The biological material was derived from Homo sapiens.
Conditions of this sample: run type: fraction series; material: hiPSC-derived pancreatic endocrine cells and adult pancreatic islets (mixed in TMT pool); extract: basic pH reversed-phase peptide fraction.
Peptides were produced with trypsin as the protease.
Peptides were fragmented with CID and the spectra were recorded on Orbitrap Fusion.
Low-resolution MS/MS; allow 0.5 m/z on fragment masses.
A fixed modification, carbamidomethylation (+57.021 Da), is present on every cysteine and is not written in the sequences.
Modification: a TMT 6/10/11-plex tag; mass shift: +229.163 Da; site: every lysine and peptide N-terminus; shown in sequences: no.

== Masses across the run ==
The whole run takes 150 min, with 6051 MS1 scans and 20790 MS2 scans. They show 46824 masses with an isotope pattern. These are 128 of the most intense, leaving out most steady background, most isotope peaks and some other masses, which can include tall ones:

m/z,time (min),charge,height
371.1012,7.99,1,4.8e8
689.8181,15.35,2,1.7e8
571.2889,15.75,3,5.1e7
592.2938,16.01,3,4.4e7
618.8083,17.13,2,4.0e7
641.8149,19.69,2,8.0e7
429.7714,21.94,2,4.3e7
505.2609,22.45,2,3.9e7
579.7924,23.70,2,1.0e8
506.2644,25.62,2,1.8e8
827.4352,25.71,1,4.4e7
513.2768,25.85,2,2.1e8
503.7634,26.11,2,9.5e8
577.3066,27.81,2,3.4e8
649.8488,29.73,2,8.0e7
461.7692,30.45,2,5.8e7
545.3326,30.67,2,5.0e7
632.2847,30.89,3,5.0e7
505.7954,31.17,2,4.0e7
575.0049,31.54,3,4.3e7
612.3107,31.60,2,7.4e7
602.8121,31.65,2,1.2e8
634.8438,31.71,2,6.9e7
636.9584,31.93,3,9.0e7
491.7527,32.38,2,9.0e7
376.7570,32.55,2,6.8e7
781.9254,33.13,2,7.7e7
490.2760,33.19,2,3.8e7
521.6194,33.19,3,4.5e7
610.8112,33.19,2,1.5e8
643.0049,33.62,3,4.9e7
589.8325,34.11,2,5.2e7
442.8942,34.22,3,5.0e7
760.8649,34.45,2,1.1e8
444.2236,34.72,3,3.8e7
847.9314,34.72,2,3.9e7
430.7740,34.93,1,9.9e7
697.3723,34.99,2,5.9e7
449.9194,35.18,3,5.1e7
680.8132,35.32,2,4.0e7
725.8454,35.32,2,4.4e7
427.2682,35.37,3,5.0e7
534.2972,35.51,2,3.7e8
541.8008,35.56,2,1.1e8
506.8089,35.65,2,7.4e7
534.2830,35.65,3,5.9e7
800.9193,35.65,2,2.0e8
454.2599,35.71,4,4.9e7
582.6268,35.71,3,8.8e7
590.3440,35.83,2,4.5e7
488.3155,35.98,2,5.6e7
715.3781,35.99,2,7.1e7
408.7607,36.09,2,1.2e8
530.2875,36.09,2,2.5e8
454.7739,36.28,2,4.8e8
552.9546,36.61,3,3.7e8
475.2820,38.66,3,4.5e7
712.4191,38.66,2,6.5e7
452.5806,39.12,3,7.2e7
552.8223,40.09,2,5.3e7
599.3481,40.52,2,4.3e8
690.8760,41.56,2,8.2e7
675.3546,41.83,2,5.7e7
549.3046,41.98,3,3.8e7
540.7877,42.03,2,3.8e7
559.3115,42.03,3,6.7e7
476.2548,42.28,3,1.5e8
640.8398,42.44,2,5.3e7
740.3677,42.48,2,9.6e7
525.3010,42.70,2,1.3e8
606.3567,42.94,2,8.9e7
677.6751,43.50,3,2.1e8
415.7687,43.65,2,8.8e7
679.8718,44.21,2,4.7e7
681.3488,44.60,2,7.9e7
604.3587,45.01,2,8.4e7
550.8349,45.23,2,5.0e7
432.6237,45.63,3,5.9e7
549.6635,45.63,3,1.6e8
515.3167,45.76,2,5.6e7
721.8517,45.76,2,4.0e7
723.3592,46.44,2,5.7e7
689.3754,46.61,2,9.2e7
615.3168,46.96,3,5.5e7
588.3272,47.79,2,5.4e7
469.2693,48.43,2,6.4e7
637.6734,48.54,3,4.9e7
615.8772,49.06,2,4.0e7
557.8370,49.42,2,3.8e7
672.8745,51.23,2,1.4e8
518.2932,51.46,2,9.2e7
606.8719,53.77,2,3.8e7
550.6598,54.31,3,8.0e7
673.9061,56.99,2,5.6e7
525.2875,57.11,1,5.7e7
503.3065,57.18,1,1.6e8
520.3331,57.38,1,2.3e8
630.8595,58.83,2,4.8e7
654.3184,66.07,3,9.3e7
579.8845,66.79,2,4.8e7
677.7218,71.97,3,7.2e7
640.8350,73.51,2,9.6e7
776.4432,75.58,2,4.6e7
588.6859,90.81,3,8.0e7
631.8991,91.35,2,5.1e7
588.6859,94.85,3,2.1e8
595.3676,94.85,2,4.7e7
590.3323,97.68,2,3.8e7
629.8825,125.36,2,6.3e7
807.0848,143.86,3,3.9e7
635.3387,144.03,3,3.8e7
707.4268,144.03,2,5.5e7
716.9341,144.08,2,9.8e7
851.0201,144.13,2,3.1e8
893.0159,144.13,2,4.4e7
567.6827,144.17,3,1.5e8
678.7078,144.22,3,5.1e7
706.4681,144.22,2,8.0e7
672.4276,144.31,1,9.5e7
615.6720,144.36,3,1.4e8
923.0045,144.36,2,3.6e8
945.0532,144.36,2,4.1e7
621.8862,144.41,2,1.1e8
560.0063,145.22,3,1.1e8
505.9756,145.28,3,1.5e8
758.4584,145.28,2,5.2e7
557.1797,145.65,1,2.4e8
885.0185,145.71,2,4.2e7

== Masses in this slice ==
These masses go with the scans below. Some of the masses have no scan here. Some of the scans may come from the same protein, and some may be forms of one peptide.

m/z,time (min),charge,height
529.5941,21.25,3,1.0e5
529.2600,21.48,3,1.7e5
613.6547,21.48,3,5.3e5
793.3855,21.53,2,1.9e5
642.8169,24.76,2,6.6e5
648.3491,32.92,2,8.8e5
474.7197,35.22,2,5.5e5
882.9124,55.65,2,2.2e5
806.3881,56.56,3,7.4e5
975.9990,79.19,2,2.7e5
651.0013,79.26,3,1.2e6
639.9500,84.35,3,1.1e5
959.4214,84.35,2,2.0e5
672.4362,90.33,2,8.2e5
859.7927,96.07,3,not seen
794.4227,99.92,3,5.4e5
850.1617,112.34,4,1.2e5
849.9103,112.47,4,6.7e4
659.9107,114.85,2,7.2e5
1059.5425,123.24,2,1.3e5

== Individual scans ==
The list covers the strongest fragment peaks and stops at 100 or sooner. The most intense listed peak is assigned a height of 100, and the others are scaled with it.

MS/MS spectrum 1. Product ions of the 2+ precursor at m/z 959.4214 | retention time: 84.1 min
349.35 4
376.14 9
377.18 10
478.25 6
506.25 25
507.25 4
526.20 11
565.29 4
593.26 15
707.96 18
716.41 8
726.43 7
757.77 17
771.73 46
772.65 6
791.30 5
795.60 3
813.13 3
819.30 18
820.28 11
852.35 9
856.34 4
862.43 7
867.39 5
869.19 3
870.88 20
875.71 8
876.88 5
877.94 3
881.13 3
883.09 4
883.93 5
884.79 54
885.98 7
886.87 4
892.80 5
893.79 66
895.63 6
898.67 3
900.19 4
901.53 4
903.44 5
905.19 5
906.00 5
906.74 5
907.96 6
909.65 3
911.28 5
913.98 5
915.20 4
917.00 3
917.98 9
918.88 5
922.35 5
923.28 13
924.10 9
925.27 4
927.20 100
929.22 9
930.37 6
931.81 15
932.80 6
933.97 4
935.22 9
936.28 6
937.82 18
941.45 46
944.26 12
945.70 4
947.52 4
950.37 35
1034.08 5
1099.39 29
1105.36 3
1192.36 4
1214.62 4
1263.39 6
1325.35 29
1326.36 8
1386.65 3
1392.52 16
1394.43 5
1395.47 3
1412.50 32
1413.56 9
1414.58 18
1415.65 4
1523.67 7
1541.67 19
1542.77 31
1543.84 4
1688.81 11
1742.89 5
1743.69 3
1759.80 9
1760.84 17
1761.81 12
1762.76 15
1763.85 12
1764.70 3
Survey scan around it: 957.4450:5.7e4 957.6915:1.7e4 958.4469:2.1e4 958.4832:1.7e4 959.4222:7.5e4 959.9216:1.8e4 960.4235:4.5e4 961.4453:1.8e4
Assignments: y3 = 376.14, b1 = 377.18, a2 = 478.25, b2 = 506.25, b2+i = 507.25, a3 = 565.29, b3 = 593.26, a5 = 791.30, b5 = 819.30, b5+i = 820.28, precursor-H2O²⁺ = 950.37, y10 = 1099.39, b8 = 1105.36, y12 = 1325.35, y12+i = 1326.36, y13-H2O = 1394.43, y13 = 1412.50, y13+i = 1413.56, b11 = 1414.58, b11+i = 1415.65, y14 = 1541.67, b12 = 1542.77, b12+i = 1543.84
Top hit: FESPESQASAEQPEM and a sodium ion in place of a proton (+21.982 Da), position not fixed by the fragments, 90%

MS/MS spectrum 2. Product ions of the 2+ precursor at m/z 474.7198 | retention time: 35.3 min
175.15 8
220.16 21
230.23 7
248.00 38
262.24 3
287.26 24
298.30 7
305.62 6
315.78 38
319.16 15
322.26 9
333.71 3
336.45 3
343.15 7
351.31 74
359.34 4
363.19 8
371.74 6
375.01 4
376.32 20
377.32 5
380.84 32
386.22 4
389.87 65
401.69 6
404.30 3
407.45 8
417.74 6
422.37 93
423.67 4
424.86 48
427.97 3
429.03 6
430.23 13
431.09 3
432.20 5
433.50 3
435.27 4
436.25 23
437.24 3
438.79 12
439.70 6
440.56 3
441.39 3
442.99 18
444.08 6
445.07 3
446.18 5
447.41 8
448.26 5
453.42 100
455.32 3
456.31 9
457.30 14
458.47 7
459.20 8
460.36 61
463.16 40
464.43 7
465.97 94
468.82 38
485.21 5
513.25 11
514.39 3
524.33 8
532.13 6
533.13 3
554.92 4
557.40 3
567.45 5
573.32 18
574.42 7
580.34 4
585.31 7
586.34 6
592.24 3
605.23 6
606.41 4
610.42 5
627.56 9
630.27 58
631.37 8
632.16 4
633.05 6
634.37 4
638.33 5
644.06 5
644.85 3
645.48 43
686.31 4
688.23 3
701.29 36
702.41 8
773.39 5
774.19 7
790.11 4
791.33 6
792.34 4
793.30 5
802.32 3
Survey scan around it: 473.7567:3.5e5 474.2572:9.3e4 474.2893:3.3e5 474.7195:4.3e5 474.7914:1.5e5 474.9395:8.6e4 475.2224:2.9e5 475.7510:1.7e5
Assignments: none
Top hit: not identified

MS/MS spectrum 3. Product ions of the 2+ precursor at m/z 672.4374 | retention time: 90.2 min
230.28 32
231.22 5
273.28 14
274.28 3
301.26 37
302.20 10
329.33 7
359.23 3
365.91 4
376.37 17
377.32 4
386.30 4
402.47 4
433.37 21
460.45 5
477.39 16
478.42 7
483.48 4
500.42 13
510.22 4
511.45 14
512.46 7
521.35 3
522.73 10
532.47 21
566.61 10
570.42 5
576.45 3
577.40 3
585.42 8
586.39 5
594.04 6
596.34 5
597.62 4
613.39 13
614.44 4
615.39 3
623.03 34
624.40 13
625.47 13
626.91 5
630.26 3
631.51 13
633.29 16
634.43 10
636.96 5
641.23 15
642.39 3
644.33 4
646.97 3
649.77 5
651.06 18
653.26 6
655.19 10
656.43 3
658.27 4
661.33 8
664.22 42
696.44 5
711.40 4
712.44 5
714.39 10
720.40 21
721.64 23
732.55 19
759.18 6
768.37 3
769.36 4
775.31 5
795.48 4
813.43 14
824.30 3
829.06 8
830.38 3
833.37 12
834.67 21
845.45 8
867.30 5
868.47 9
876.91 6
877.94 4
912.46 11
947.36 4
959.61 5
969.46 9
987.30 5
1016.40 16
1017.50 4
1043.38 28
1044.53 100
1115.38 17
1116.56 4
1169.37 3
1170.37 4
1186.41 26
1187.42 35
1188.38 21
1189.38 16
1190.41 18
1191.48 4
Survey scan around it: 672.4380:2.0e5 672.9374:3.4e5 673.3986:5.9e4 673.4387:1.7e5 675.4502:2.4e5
Assignments: a1 = 273.28, b1 = 301.26, y1-NH3 = 359.23, y1 = 376.37, y1+i = 377.32, y2 = 477.39, y2+i = 478.42, a3 = 483.48, b3 = 511.45, y3 = 576.45, b4 = 624.40, y4 = 633.29, b5 = 711.40, y5 = 720.40, b6 = 768.37, y6 = 833.37
Top hit: APIISGVTK, 99%

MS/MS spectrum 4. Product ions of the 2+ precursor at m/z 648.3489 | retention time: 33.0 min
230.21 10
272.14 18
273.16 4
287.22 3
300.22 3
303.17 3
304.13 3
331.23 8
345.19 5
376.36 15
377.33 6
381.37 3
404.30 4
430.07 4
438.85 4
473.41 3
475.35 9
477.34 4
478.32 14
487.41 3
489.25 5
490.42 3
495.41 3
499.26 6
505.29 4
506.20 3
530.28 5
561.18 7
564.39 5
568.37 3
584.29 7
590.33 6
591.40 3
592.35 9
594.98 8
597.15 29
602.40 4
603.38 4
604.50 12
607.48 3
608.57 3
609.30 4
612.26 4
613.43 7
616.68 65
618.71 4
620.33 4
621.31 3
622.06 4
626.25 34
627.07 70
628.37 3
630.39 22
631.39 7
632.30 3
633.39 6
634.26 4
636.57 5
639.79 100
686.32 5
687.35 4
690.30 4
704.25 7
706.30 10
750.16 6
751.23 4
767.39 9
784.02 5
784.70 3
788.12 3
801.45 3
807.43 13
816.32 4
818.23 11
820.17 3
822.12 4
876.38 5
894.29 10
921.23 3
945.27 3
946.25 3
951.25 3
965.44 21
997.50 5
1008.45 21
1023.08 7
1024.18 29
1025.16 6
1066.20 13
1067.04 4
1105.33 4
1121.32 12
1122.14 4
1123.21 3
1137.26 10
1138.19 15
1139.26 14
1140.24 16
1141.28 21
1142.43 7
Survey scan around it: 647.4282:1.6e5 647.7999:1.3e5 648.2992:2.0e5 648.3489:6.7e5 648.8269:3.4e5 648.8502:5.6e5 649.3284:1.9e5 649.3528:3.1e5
Assignments: a1 = 303.17, b1 = 331.23, b2 = 478.32, y4 = 489.25, y5 = 590.33, y5+i = 591.40, b3 = 592.35, y6-H2O = 686.32, y6 = 704.25, b4 = 706.30, b5 = 807.43, y7 = 818.23, b6-H2O = 876.38, b6 = 894.29, y8 = 965.44, b7 = 1008.45, b8 = 1121.32, b8+i = 1122.14
Top hit: TFNNTSNLR, 99%

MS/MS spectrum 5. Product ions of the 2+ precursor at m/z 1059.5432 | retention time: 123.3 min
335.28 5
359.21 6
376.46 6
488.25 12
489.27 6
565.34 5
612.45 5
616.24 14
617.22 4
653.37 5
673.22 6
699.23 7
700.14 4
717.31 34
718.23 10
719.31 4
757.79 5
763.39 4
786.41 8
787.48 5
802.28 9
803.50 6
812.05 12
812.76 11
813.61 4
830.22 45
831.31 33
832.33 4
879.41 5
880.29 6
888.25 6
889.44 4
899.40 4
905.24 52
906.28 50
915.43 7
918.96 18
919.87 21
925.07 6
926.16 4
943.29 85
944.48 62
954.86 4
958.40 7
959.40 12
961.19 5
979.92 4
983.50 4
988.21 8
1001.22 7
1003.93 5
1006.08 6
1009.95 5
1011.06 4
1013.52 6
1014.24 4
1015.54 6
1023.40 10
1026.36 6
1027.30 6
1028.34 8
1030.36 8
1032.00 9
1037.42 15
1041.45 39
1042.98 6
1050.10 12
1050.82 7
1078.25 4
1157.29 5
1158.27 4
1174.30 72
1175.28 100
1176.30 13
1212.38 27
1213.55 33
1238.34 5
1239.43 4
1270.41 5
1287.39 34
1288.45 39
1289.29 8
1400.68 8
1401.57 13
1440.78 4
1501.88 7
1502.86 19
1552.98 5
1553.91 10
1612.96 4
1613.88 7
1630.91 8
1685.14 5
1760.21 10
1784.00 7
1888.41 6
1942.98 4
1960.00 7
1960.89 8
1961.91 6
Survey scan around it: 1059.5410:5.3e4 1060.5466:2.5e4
Assignments: b1 = 359.21, b2 = 488.25, b3 = 616.24, b3+i = 617.22, b4-H2O = 699.23, b4 = 717.31, b4+i = 718.23, a5 = 802.28, b5-H2O = 812.05, b5 = 830.22, y15²⁺ = 880.29, y7-H2O = 888.25, y7-H2O+i = 889.44, a6 = 915.43, b6 = 943.29, b6+i = 944.48, b7-NH3 = 1023.40, precursor-H2O²⁺ = 1050.10, y9 = 1078.25, y10-H2O = 1157.29, y10 = 1175.28, y10+i = 1176.30, b9 = 1212.38, y11-H2O = 1270.41, y11 = 1288.45, y11+i = 1289.29, y12 = 1401.57, b11 = 1440.78, y13 = 1502.86, b12 = 1553.91
Top hit: EEQTILPGDN[Deamidated]LITECR, 70%; EEQTILPGDNLITECR with an M+1 precursor, 15%
The 1 Da shift has two readings: isotope or deamidation.

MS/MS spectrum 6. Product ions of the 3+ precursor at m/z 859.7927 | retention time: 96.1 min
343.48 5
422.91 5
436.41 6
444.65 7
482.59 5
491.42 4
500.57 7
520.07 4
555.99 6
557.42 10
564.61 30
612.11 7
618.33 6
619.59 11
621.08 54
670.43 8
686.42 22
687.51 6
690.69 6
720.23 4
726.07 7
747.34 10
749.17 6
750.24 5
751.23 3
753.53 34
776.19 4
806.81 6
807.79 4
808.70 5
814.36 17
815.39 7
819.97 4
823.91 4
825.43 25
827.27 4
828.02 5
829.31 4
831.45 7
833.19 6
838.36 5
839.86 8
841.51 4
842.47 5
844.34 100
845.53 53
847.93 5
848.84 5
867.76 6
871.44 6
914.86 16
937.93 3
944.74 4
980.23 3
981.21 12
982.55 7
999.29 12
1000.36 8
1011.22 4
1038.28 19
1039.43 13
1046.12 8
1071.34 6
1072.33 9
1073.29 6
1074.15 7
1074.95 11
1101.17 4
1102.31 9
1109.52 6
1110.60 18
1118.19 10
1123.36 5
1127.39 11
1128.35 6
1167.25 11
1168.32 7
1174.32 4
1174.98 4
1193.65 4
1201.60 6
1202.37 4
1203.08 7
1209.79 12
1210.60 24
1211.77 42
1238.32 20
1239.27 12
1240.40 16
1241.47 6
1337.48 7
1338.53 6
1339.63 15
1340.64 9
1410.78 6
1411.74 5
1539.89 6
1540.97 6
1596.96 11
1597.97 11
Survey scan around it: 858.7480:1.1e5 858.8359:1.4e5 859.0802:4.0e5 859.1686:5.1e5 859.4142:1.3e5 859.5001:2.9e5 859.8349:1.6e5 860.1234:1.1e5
Assignments: b8²⁺ = 564.61, y13²⁺ = 619.59, b9²⁺ = 621.08, b4 = 686.42, b4+i = 687.51, y8 = 747.34, b5 = 814.36, b5+i = 815.39, y9 = 844.34, y9+i = 845.53, b6 = 871.44, y10 = 981.21, b7 = 999.29, b7+i = 1000.36, y11 = 1038.28, y11+i = 1039.43, y22²⁺ = 1118.19, b8 = 1127.39, b8+i = 1128.35, y12 = 1167.25, y12+i = 1168.32, y13 = 1238.32, y13+i = 1239.27, b9 = 1240.40, b9+i = 1241.47, y14 = 1337.48, y14+i = 1338.53, b10 = 1339.63, b10+i = 1340.64, b11 = 1410.78, b11+i = 1411.74
Top hit: LTLEQGQQLVAEGHPGASQASAR, 99%

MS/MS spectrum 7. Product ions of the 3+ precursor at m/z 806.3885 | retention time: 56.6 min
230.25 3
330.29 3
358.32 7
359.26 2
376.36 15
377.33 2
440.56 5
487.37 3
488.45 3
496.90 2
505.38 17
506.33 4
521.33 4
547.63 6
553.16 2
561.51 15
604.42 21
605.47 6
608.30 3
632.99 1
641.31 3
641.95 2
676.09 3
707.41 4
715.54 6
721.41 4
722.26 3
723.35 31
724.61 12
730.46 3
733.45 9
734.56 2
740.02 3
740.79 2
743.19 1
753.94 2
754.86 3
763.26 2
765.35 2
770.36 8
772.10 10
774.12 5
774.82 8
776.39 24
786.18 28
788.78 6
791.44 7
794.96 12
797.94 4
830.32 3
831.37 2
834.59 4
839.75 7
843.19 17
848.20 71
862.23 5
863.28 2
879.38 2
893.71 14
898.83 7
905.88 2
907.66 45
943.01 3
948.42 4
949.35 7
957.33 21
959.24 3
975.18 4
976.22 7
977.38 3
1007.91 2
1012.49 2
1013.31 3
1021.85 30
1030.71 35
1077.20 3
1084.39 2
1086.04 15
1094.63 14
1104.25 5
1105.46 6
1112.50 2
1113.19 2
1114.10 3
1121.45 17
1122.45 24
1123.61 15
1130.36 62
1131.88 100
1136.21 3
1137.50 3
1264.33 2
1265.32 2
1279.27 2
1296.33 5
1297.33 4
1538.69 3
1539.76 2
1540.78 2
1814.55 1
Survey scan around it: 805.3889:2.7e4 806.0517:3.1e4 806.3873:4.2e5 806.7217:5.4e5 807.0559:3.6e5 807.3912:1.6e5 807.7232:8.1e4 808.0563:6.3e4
Assignments: a1 = 330.29, y1 = 376.36, y1+i = 377.33, y2-H2O = 487.37, y2 = 505.38, y2+i = 506.33, b2 = 521.33, b7²⁺ = 561.51, y3 = 604.42, y3+i = 605.47, b3 = 608.30, b8²⁺ = 641.31, y4-H2O = 715.54, b9²⁺ = 721.41, b4 = 723.35, y4 = 733.45, y4+i = 734.56, b10²⁺ = 786.18, b11²⁺ = 843.19, y11²⁺ = 848.20, b12²⁺ = 907.66, b13²⁺ = 957.33, y14²⁺ = 1030.71, y10 = 1538.69, y10+i = 1539.76
Top hit: QYSDRLECCENEVEK, 99%

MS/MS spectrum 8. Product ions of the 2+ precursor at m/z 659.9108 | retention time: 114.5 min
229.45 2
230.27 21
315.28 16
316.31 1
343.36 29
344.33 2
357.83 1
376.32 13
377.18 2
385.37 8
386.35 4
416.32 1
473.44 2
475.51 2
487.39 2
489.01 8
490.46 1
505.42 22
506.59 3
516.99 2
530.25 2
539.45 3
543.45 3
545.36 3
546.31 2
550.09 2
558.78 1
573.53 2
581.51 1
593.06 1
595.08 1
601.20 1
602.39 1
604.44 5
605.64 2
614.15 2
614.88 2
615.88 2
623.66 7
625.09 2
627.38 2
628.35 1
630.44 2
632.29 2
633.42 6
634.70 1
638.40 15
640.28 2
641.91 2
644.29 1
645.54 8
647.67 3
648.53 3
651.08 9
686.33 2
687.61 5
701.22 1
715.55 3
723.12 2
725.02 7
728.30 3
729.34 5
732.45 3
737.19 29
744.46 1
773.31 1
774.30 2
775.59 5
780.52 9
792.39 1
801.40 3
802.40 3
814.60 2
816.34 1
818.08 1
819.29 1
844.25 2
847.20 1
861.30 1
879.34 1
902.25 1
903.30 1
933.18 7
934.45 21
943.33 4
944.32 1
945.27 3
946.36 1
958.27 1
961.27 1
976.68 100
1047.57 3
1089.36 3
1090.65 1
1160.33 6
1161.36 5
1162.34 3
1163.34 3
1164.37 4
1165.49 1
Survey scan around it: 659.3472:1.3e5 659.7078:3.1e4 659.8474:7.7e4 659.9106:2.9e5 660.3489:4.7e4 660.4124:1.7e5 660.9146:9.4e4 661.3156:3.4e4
Assignments: a1 = 315.28, b1 = 343.36, y1 = 376.32, y1+i = 377.18, y6²⁺ = 489.01, y2 = 505.42, y2+i = 506.59, b3 = 539.45, y3 = 633.42, precursor-H2O²⁺ = 651.08, y4 = 780.52, b5 = 814.60, y6 = 976.68
Top hit: IPVFQEK, 99%

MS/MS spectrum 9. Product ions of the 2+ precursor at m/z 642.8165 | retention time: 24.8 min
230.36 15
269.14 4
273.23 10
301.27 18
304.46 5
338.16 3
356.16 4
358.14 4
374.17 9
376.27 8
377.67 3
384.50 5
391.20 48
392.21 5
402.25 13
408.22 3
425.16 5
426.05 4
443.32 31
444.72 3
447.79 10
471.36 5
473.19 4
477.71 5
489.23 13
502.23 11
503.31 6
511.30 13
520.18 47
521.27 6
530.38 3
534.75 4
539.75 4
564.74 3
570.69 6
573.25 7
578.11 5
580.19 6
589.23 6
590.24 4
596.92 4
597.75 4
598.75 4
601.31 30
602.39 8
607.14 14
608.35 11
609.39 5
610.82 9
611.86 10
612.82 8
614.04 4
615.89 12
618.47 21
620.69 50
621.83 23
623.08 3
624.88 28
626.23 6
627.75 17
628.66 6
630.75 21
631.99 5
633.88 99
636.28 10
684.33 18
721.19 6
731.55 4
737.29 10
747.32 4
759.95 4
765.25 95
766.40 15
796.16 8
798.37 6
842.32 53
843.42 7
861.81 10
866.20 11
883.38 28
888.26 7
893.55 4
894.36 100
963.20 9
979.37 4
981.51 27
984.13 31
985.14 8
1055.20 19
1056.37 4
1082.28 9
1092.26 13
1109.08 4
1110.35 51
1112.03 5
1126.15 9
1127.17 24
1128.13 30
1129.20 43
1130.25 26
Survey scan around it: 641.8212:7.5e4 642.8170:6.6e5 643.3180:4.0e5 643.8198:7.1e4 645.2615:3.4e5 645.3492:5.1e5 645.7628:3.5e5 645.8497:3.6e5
Assignments: a1 = 273.23, b1 = 301.27, a2 or y3-NH3 = 374.17, y3 = 391.20, y3+i = 392.21, b2 = 402.25, b3-H2O = 471.36, b3 = 489.23, y4-H2O = 502.23, y4 = 520.18, y4+i = 521.27, precursor-H2O²⁺ = 633.88, b4 = 636.28, b5-H2O = 747.32, b5 = 765.25, b5+i = 766.40, y6 = 796.16, y7 = 883.38, b6 = 894.36, b7 = 981.51, y8 = 984.13, y8+i = 985.14, b8 = 1110.35
Top hit: ATSFEESER, 99%

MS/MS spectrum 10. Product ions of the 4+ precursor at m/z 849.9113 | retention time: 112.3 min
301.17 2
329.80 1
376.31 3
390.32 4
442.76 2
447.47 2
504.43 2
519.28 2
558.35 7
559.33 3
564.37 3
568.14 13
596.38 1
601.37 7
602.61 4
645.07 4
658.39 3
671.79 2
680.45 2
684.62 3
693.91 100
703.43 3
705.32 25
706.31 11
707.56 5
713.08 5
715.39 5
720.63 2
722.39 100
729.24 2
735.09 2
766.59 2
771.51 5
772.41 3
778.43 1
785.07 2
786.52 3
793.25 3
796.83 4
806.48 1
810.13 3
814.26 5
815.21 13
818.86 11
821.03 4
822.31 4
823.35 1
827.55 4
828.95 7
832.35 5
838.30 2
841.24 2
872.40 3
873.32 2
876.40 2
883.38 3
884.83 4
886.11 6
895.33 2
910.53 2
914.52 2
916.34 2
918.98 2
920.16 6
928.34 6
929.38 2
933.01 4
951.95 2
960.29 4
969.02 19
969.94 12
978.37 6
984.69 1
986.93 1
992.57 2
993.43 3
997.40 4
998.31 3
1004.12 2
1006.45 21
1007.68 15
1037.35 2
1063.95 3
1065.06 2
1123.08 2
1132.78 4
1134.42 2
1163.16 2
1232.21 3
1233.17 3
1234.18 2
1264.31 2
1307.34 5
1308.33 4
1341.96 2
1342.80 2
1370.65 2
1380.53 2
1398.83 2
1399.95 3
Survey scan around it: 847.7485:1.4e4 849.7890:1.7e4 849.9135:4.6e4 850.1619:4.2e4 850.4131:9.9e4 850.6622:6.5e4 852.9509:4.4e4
Assignments: y1 = 376.31, b1 = 390.32, y3 = 504.43, b3 = 558.35, b3+i = 559.33, y11²⁺ = 568.14, y4 = 601.37, y5 = 658.39, b4 = 705.32, b4+i = 706.31, y6 = 715.39, y15²⁺ = 722.39, y16²⁺ = 771.51, y7 = 786.52, y17²⁺ = 815.21, y18²⁺ = 872.40, y8 = 883.38, b15-H2O²⁺ = 969.02, b16²⁺ = 1006.45
Top hit: CPAFPNSCTCTQDSVGPPGPPGPAGGPGAK, 99%

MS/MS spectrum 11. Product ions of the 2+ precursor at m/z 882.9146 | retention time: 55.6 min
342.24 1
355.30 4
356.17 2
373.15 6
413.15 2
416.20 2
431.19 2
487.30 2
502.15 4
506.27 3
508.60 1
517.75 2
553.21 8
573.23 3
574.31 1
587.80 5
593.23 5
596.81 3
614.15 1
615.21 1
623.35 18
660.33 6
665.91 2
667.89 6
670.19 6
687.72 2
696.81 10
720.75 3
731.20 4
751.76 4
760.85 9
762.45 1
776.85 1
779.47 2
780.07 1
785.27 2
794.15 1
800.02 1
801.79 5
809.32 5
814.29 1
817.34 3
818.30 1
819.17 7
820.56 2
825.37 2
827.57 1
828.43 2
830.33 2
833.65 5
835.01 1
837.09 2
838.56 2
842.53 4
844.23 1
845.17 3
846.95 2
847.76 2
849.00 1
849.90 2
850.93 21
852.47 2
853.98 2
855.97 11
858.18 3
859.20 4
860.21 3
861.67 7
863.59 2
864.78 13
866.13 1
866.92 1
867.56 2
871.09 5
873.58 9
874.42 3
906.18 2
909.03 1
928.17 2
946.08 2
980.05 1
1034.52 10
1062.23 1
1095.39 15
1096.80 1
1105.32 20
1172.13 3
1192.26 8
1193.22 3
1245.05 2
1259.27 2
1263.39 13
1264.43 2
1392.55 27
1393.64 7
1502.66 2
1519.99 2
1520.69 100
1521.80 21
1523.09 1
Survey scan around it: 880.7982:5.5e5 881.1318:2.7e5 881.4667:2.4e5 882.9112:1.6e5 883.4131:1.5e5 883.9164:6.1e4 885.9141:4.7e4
Compared with scan 1, the neutral mass is about 153.01 Da lighter. Shared peaks include scan 1's b2, b3, b5 and b8.
Assignments: y3 = 373.15, y4 = 502.15, b2 = 506.27, y5 = 573.23, y5+i = 574.31, b3 = 593.23, y6 = 660.33, y7 = 731.20, b5 = 819.17, y8 = 859.20, precursor-H2O²⁺ = 873.58, b6 = 906.18, b7 = 1034.52, b8 = 1105.32, b9 = 1192.26, b9+i = 1193.22, b10 = 1263.39, b10+i = 1264.43, b11 = 1392.55, b11+i = 1393.64, b12 = 1520.69, b12+i = 1521.80
Top hit: FESPESQASAEQPE, 99%

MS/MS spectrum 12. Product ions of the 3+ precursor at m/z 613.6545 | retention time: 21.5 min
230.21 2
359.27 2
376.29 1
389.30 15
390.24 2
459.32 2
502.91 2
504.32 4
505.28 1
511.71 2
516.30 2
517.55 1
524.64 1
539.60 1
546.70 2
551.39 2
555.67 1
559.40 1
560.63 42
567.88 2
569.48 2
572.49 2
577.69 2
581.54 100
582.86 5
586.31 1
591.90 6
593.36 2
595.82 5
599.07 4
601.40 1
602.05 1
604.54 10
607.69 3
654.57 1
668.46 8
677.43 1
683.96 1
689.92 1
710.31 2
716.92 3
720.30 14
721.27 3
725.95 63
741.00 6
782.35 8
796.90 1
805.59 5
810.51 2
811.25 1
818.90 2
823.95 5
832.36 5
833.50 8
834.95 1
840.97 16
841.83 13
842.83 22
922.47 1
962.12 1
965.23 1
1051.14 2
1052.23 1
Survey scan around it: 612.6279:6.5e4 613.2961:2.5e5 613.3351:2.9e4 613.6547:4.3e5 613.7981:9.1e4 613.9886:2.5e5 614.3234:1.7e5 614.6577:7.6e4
Assignments: b1 = 359.27, y3 = 389.30, y3+i = 390.24, b5²⁺ = 459.32, b6²⁺ = 502.91, y4 = 504.32, y4+i = 505.28, b7²⁺ = 560.63, precursor-H2O³⁺ = 607.69, b9²⁺ = 668.46, b10-H2O²⁺ = 716.92, y6 = 720.30, y6+i = 721.27, b10²⁺ = 725.95, y12²⁺ = 741.00, b11²⁺ = 782.35, b12-H2O²⁺ = 823.95
Top hit: EGGSKSDSEDITR, 99%

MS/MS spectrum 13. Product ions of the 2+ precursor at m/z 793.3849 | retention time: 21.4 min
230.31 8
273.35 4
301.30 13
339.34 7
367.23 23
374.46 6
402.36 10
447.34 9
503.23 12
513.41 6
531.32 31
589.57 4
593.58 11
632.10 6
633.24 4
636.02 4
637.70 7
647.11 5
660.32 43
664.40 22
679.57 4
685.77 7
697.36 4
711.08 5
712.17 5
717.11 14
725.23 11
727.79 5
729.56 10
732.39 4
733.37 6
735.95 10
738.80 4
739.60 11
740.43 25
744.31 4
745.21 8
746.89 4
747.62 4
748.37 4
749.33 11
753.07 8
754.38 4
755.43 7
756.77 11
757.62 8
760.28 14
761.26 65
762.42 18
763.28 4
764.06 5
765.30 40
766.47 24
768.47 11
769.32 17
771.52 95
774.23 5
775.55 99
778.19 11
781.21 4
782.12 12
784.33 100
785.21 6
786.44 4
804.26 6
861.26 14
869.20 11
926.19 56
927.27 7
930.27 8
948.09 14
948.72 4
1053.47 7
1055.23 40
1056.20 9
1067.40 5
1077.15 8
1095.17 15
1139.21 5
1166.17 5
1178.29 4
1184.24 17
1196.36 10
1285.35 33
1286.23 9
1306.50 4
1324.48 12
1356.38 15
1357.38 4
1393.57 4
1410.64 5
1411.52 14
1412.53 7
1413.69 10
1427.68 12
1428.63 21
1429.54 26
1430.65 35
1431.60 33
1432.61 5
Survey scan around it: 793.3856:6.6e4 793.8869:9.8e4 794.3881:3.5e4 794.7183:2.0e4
Assignments: a3 = 503.23, b3 = 531.32, a4 = 632.10, b4 = 660.32, b5 = 717.11, y6 = 725.23, y7-H2O = 764.06, y7 = 782.12, precursor-H2O²⁺ = 784.33, b6 = 804.26, b7 = 861.26, y8 = 869.20, y9 = 926.19, y9+i = 927.27, b8-H2O = 930.27, b8 = 948.09, y10 = 1055.23, y10+i = 1056.20, a9 = 1067.40, b9-H2O = 1077.15, b9 = 1095.17, y11-H2O = 1166.17, b10-H2O = 1178.29, y11 = 1184.24, b10 = 1196.36, y12 = 1285.35, y12+i = 1286.23, b11-H2O = 1306.50, b11 = 1324.48, b12-H2O = 1393.57, b12 = 1411.52, b12+i = 1412.53
Top hit: ATEEGSGSFTQSR, 99%

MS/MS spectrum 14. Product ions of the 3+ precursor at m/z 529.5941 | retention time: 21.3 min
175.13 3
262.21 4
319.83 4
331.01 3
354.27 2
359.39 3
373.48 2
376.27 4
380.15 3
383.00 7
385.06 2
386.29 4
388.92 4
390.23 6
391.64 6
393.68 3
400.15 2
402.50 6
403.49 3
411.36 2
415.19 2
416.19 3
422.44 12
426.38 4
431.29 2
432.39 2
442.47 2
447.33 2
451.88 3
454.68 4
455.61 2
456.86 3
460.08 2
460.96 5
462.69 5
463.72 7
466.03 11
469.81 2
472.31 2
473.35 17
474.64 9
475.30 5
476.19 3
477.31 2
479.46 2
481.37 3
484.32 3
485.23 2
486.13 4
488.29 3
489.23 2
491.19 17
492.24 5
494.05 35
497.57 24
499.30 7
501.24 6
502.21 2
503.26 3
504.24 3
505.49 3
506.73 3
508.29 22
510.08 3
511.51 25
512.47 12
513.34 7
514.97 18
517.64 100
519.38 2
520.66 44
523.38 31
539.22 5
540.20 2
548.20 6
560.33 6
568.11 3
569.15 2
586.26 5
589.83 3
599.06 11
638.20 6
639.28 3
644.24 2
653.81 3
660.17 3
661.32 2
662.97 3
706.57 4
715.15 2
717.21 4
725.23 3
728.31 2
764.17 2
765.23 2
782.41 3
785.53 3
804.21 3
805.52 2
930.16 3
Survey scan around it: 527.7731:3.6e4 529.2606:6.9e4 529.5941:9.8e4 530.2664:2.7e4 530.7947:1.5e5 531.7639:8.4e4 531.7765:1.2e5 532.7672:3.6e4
Assignments: y1 = 175.13, y3 = 390.23, b7-H2O²⁺ = 422.44, b8²⁺ = 474.64, y4 = 491.19, y4+i = 492.24, precursor-H2O³⁺ = 523.38, b10²⁺ = 599.06, y5 = 638.20, y5+i = 639.28, y6 = 725.23, y7 = 782.41
Top hit: ATEEGSGSFTQSR with an M+1 precursor, 99%

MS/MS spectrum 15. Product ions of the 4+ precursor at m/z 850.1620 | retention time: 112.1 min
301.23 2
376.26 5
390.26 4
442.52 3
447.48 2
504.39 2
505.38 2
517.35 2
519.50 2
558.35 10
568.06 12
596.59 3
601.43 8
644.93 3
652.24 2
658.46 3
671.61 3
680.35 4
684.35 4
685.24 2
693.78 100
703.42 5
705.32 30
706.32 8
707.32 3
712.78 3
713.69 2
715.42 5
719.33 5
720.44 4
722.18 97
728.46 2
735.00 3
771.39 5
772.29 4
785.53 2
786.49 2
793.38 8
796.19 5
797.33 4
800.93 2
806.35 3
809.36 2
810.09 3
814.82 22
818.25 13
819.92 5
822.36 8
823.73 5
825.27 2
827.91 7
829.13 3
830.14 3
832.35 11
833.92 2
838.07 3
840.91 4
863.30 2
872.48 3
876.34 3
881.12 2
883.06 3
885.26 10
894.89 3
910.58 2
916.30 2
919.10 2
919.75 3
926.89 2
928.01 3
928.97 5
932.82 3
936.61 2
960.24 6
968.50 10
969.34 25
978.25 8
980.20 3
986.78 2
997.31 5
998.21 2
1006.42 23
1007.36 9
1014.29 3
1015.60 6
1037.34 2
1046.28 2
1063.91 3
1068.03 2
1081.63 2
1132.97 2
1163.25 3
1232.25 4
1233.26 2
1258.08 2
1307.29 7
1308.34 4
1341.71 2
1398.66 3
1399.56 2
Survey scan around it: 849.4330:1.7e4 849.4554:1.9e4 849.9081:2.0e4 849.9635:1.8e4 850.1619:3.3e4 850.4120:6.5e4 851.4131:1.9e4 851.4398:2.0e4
Assignments: y1 = 376.26, b1 = 390.26, y2 = 447.48, y3 = 504.39, b3 = 558.35, y11²⁺ = 568.06, y4 = 601.43, y5 = 658.46, y14²⁺ = 693.78, b4 = 705.32, b4+i = 706.32, y6 = 715.42, y15²⁺ = 722.18, y7 = 786.49, y17²⁺ = 814.82, b13²⁺ = 885.26, y19²⁺ = 936.61, b15-H2O²⁺ or b15-NH3²⁺ = 969.34, b15²⁺ or y20-H2O²⁺ = 978.25, b16²⁺ = 1006.42
Top hit: CPAFPNSCTCTQDSVGPPGPPGPAGGPGAK with an M+1 precursor, 98%

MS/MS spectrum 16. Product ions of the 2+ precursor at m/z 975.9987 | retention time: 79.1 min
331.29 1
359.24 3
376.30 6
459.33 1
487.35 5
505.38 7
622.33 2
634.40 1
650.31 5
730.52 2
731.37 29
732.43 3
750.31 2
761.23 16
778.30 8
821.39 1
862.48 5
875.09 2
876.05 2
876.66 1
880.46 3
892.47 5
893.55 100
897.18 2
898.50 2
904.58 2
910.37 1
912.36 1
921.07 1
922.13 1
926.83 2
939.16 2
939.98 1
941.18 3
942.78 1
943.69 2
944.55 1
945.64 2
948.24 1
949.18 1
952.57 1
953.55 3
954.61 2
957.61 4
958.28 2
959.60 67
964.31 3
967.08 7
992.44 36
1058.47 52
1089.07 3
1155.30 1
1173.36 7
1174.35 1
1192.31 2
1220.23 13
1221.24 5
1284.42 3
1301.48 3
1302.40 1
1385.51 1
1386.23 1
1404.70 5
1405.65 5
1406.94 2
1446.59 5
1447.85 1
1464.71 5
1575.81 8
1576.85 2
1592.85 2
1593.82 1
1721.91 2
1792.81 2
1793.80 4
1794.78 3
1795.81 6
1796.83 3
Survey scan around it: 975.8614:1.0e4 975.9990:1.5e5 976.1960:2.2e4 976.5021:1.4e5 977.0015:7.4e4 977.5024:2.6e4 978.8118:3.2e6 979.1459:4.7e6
Assignments: y1 = 376.30, y2 = 505.38, a3 = 622.33, b3 = 650.31, y4 = 731.37, y4+i = 732.43, b4-NH3 = 761.23, b4 = 778.30, y5 = 862.48, b5 = 893.55, y6 = 959.60, precursor-H2O²⁺ = 967.08, b6 = 992.44, y7 = 1058.47, b8 = 1220.23, b8+i = 1221.24, y9 = 1301.48, y9+i = 1302.40, y10 = 1464.71, y11 = 1592.85, y11+i = 1593.82
Top hit: EQYQDVPMPEEK, 99%

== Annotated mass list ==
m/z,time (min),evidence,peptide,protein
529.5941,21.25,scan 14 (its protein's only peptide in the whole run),ATEEGSGSFTQSR with an M+1 precursor,SEMA4G (rests on one peptide)
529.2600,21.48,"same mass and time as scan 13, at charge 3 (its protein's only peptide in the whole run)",ATEEGSGSFTQSR,SEMA4G (rests on one peptide)
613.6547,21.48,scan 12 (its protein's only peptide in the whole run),EGGSKSDSEDITR,MEIS1 (rests on one peptide)
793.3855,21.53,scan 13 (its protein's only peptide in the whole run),ATEEGSGSFTQSR,SEMA4G (rests on one peptide)
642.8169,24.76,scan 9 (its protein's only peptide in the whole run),ATSFEESER,ARHGAP29 (rests on one peptide)
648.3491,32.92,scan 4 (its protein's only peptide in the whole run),TFNNTSNLR,ZNF691 (rests on one peptide)
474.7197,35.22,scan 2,not assigned,-
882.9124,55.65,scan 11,FESPESQASAEQPE,VPS26A
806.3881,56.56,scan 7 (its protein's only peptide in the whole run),QYSDRLECCENEVEK,NUB1 (rests on one peptide)
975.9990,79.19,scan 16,EQYQDVPMPEEK,PKP2
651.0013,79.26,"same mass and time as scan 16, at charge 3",EQYQDVPMPEEK,PKP2
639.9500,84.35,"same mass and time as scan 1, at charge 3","FESPESQASAEQPEM, carrying a sodium ion in place of a proton (+21.982 Da) at an undetermined site",VPS26A
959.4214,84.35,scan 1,"FESPESQASAEQPEM, carrying a sodium ion in place of a proton (+21.982 Da) at an undetermined site",VPS26A
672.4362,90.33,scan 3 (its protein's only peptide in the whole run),APIISGVTK,TPPP (rests on one peptide)
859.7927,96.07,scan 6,LTLEQGQQLVAEGHPGASQASAR,SPTBN2
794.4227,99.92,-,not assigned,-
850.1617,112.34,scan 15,CPAFPNSCTCTQDSVGPPGPPGPAGGPGAK with an M+1 precursor,COL12A1
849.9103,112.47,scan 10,CPAFPNSCTCTQDSVGPPGPPGPAGGPGAK,COL12A1
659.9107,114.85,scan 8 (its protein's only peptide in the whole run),IPVFQEK,MOXD1 (rests on one peptide)
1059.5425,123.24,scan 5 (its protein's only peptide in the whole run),EEQTILPGDN[Deamidated]LITECR (uncertain),MOXD1 (rests on one peptide)

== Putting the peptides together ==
- Scans 1 and 11: 2 peptides of Vacuolar protein sorting-associated protein 26A (VPS26A, O75436). These scans cover residues 313-327 of its 327 residues.
- Scans 5 and 8: 2 peptides of DBH-like monooxygenase protein 1 (MOXD1, Q6UVY6). These scans cover residues 210-216 and 429-444 of its 613 residues.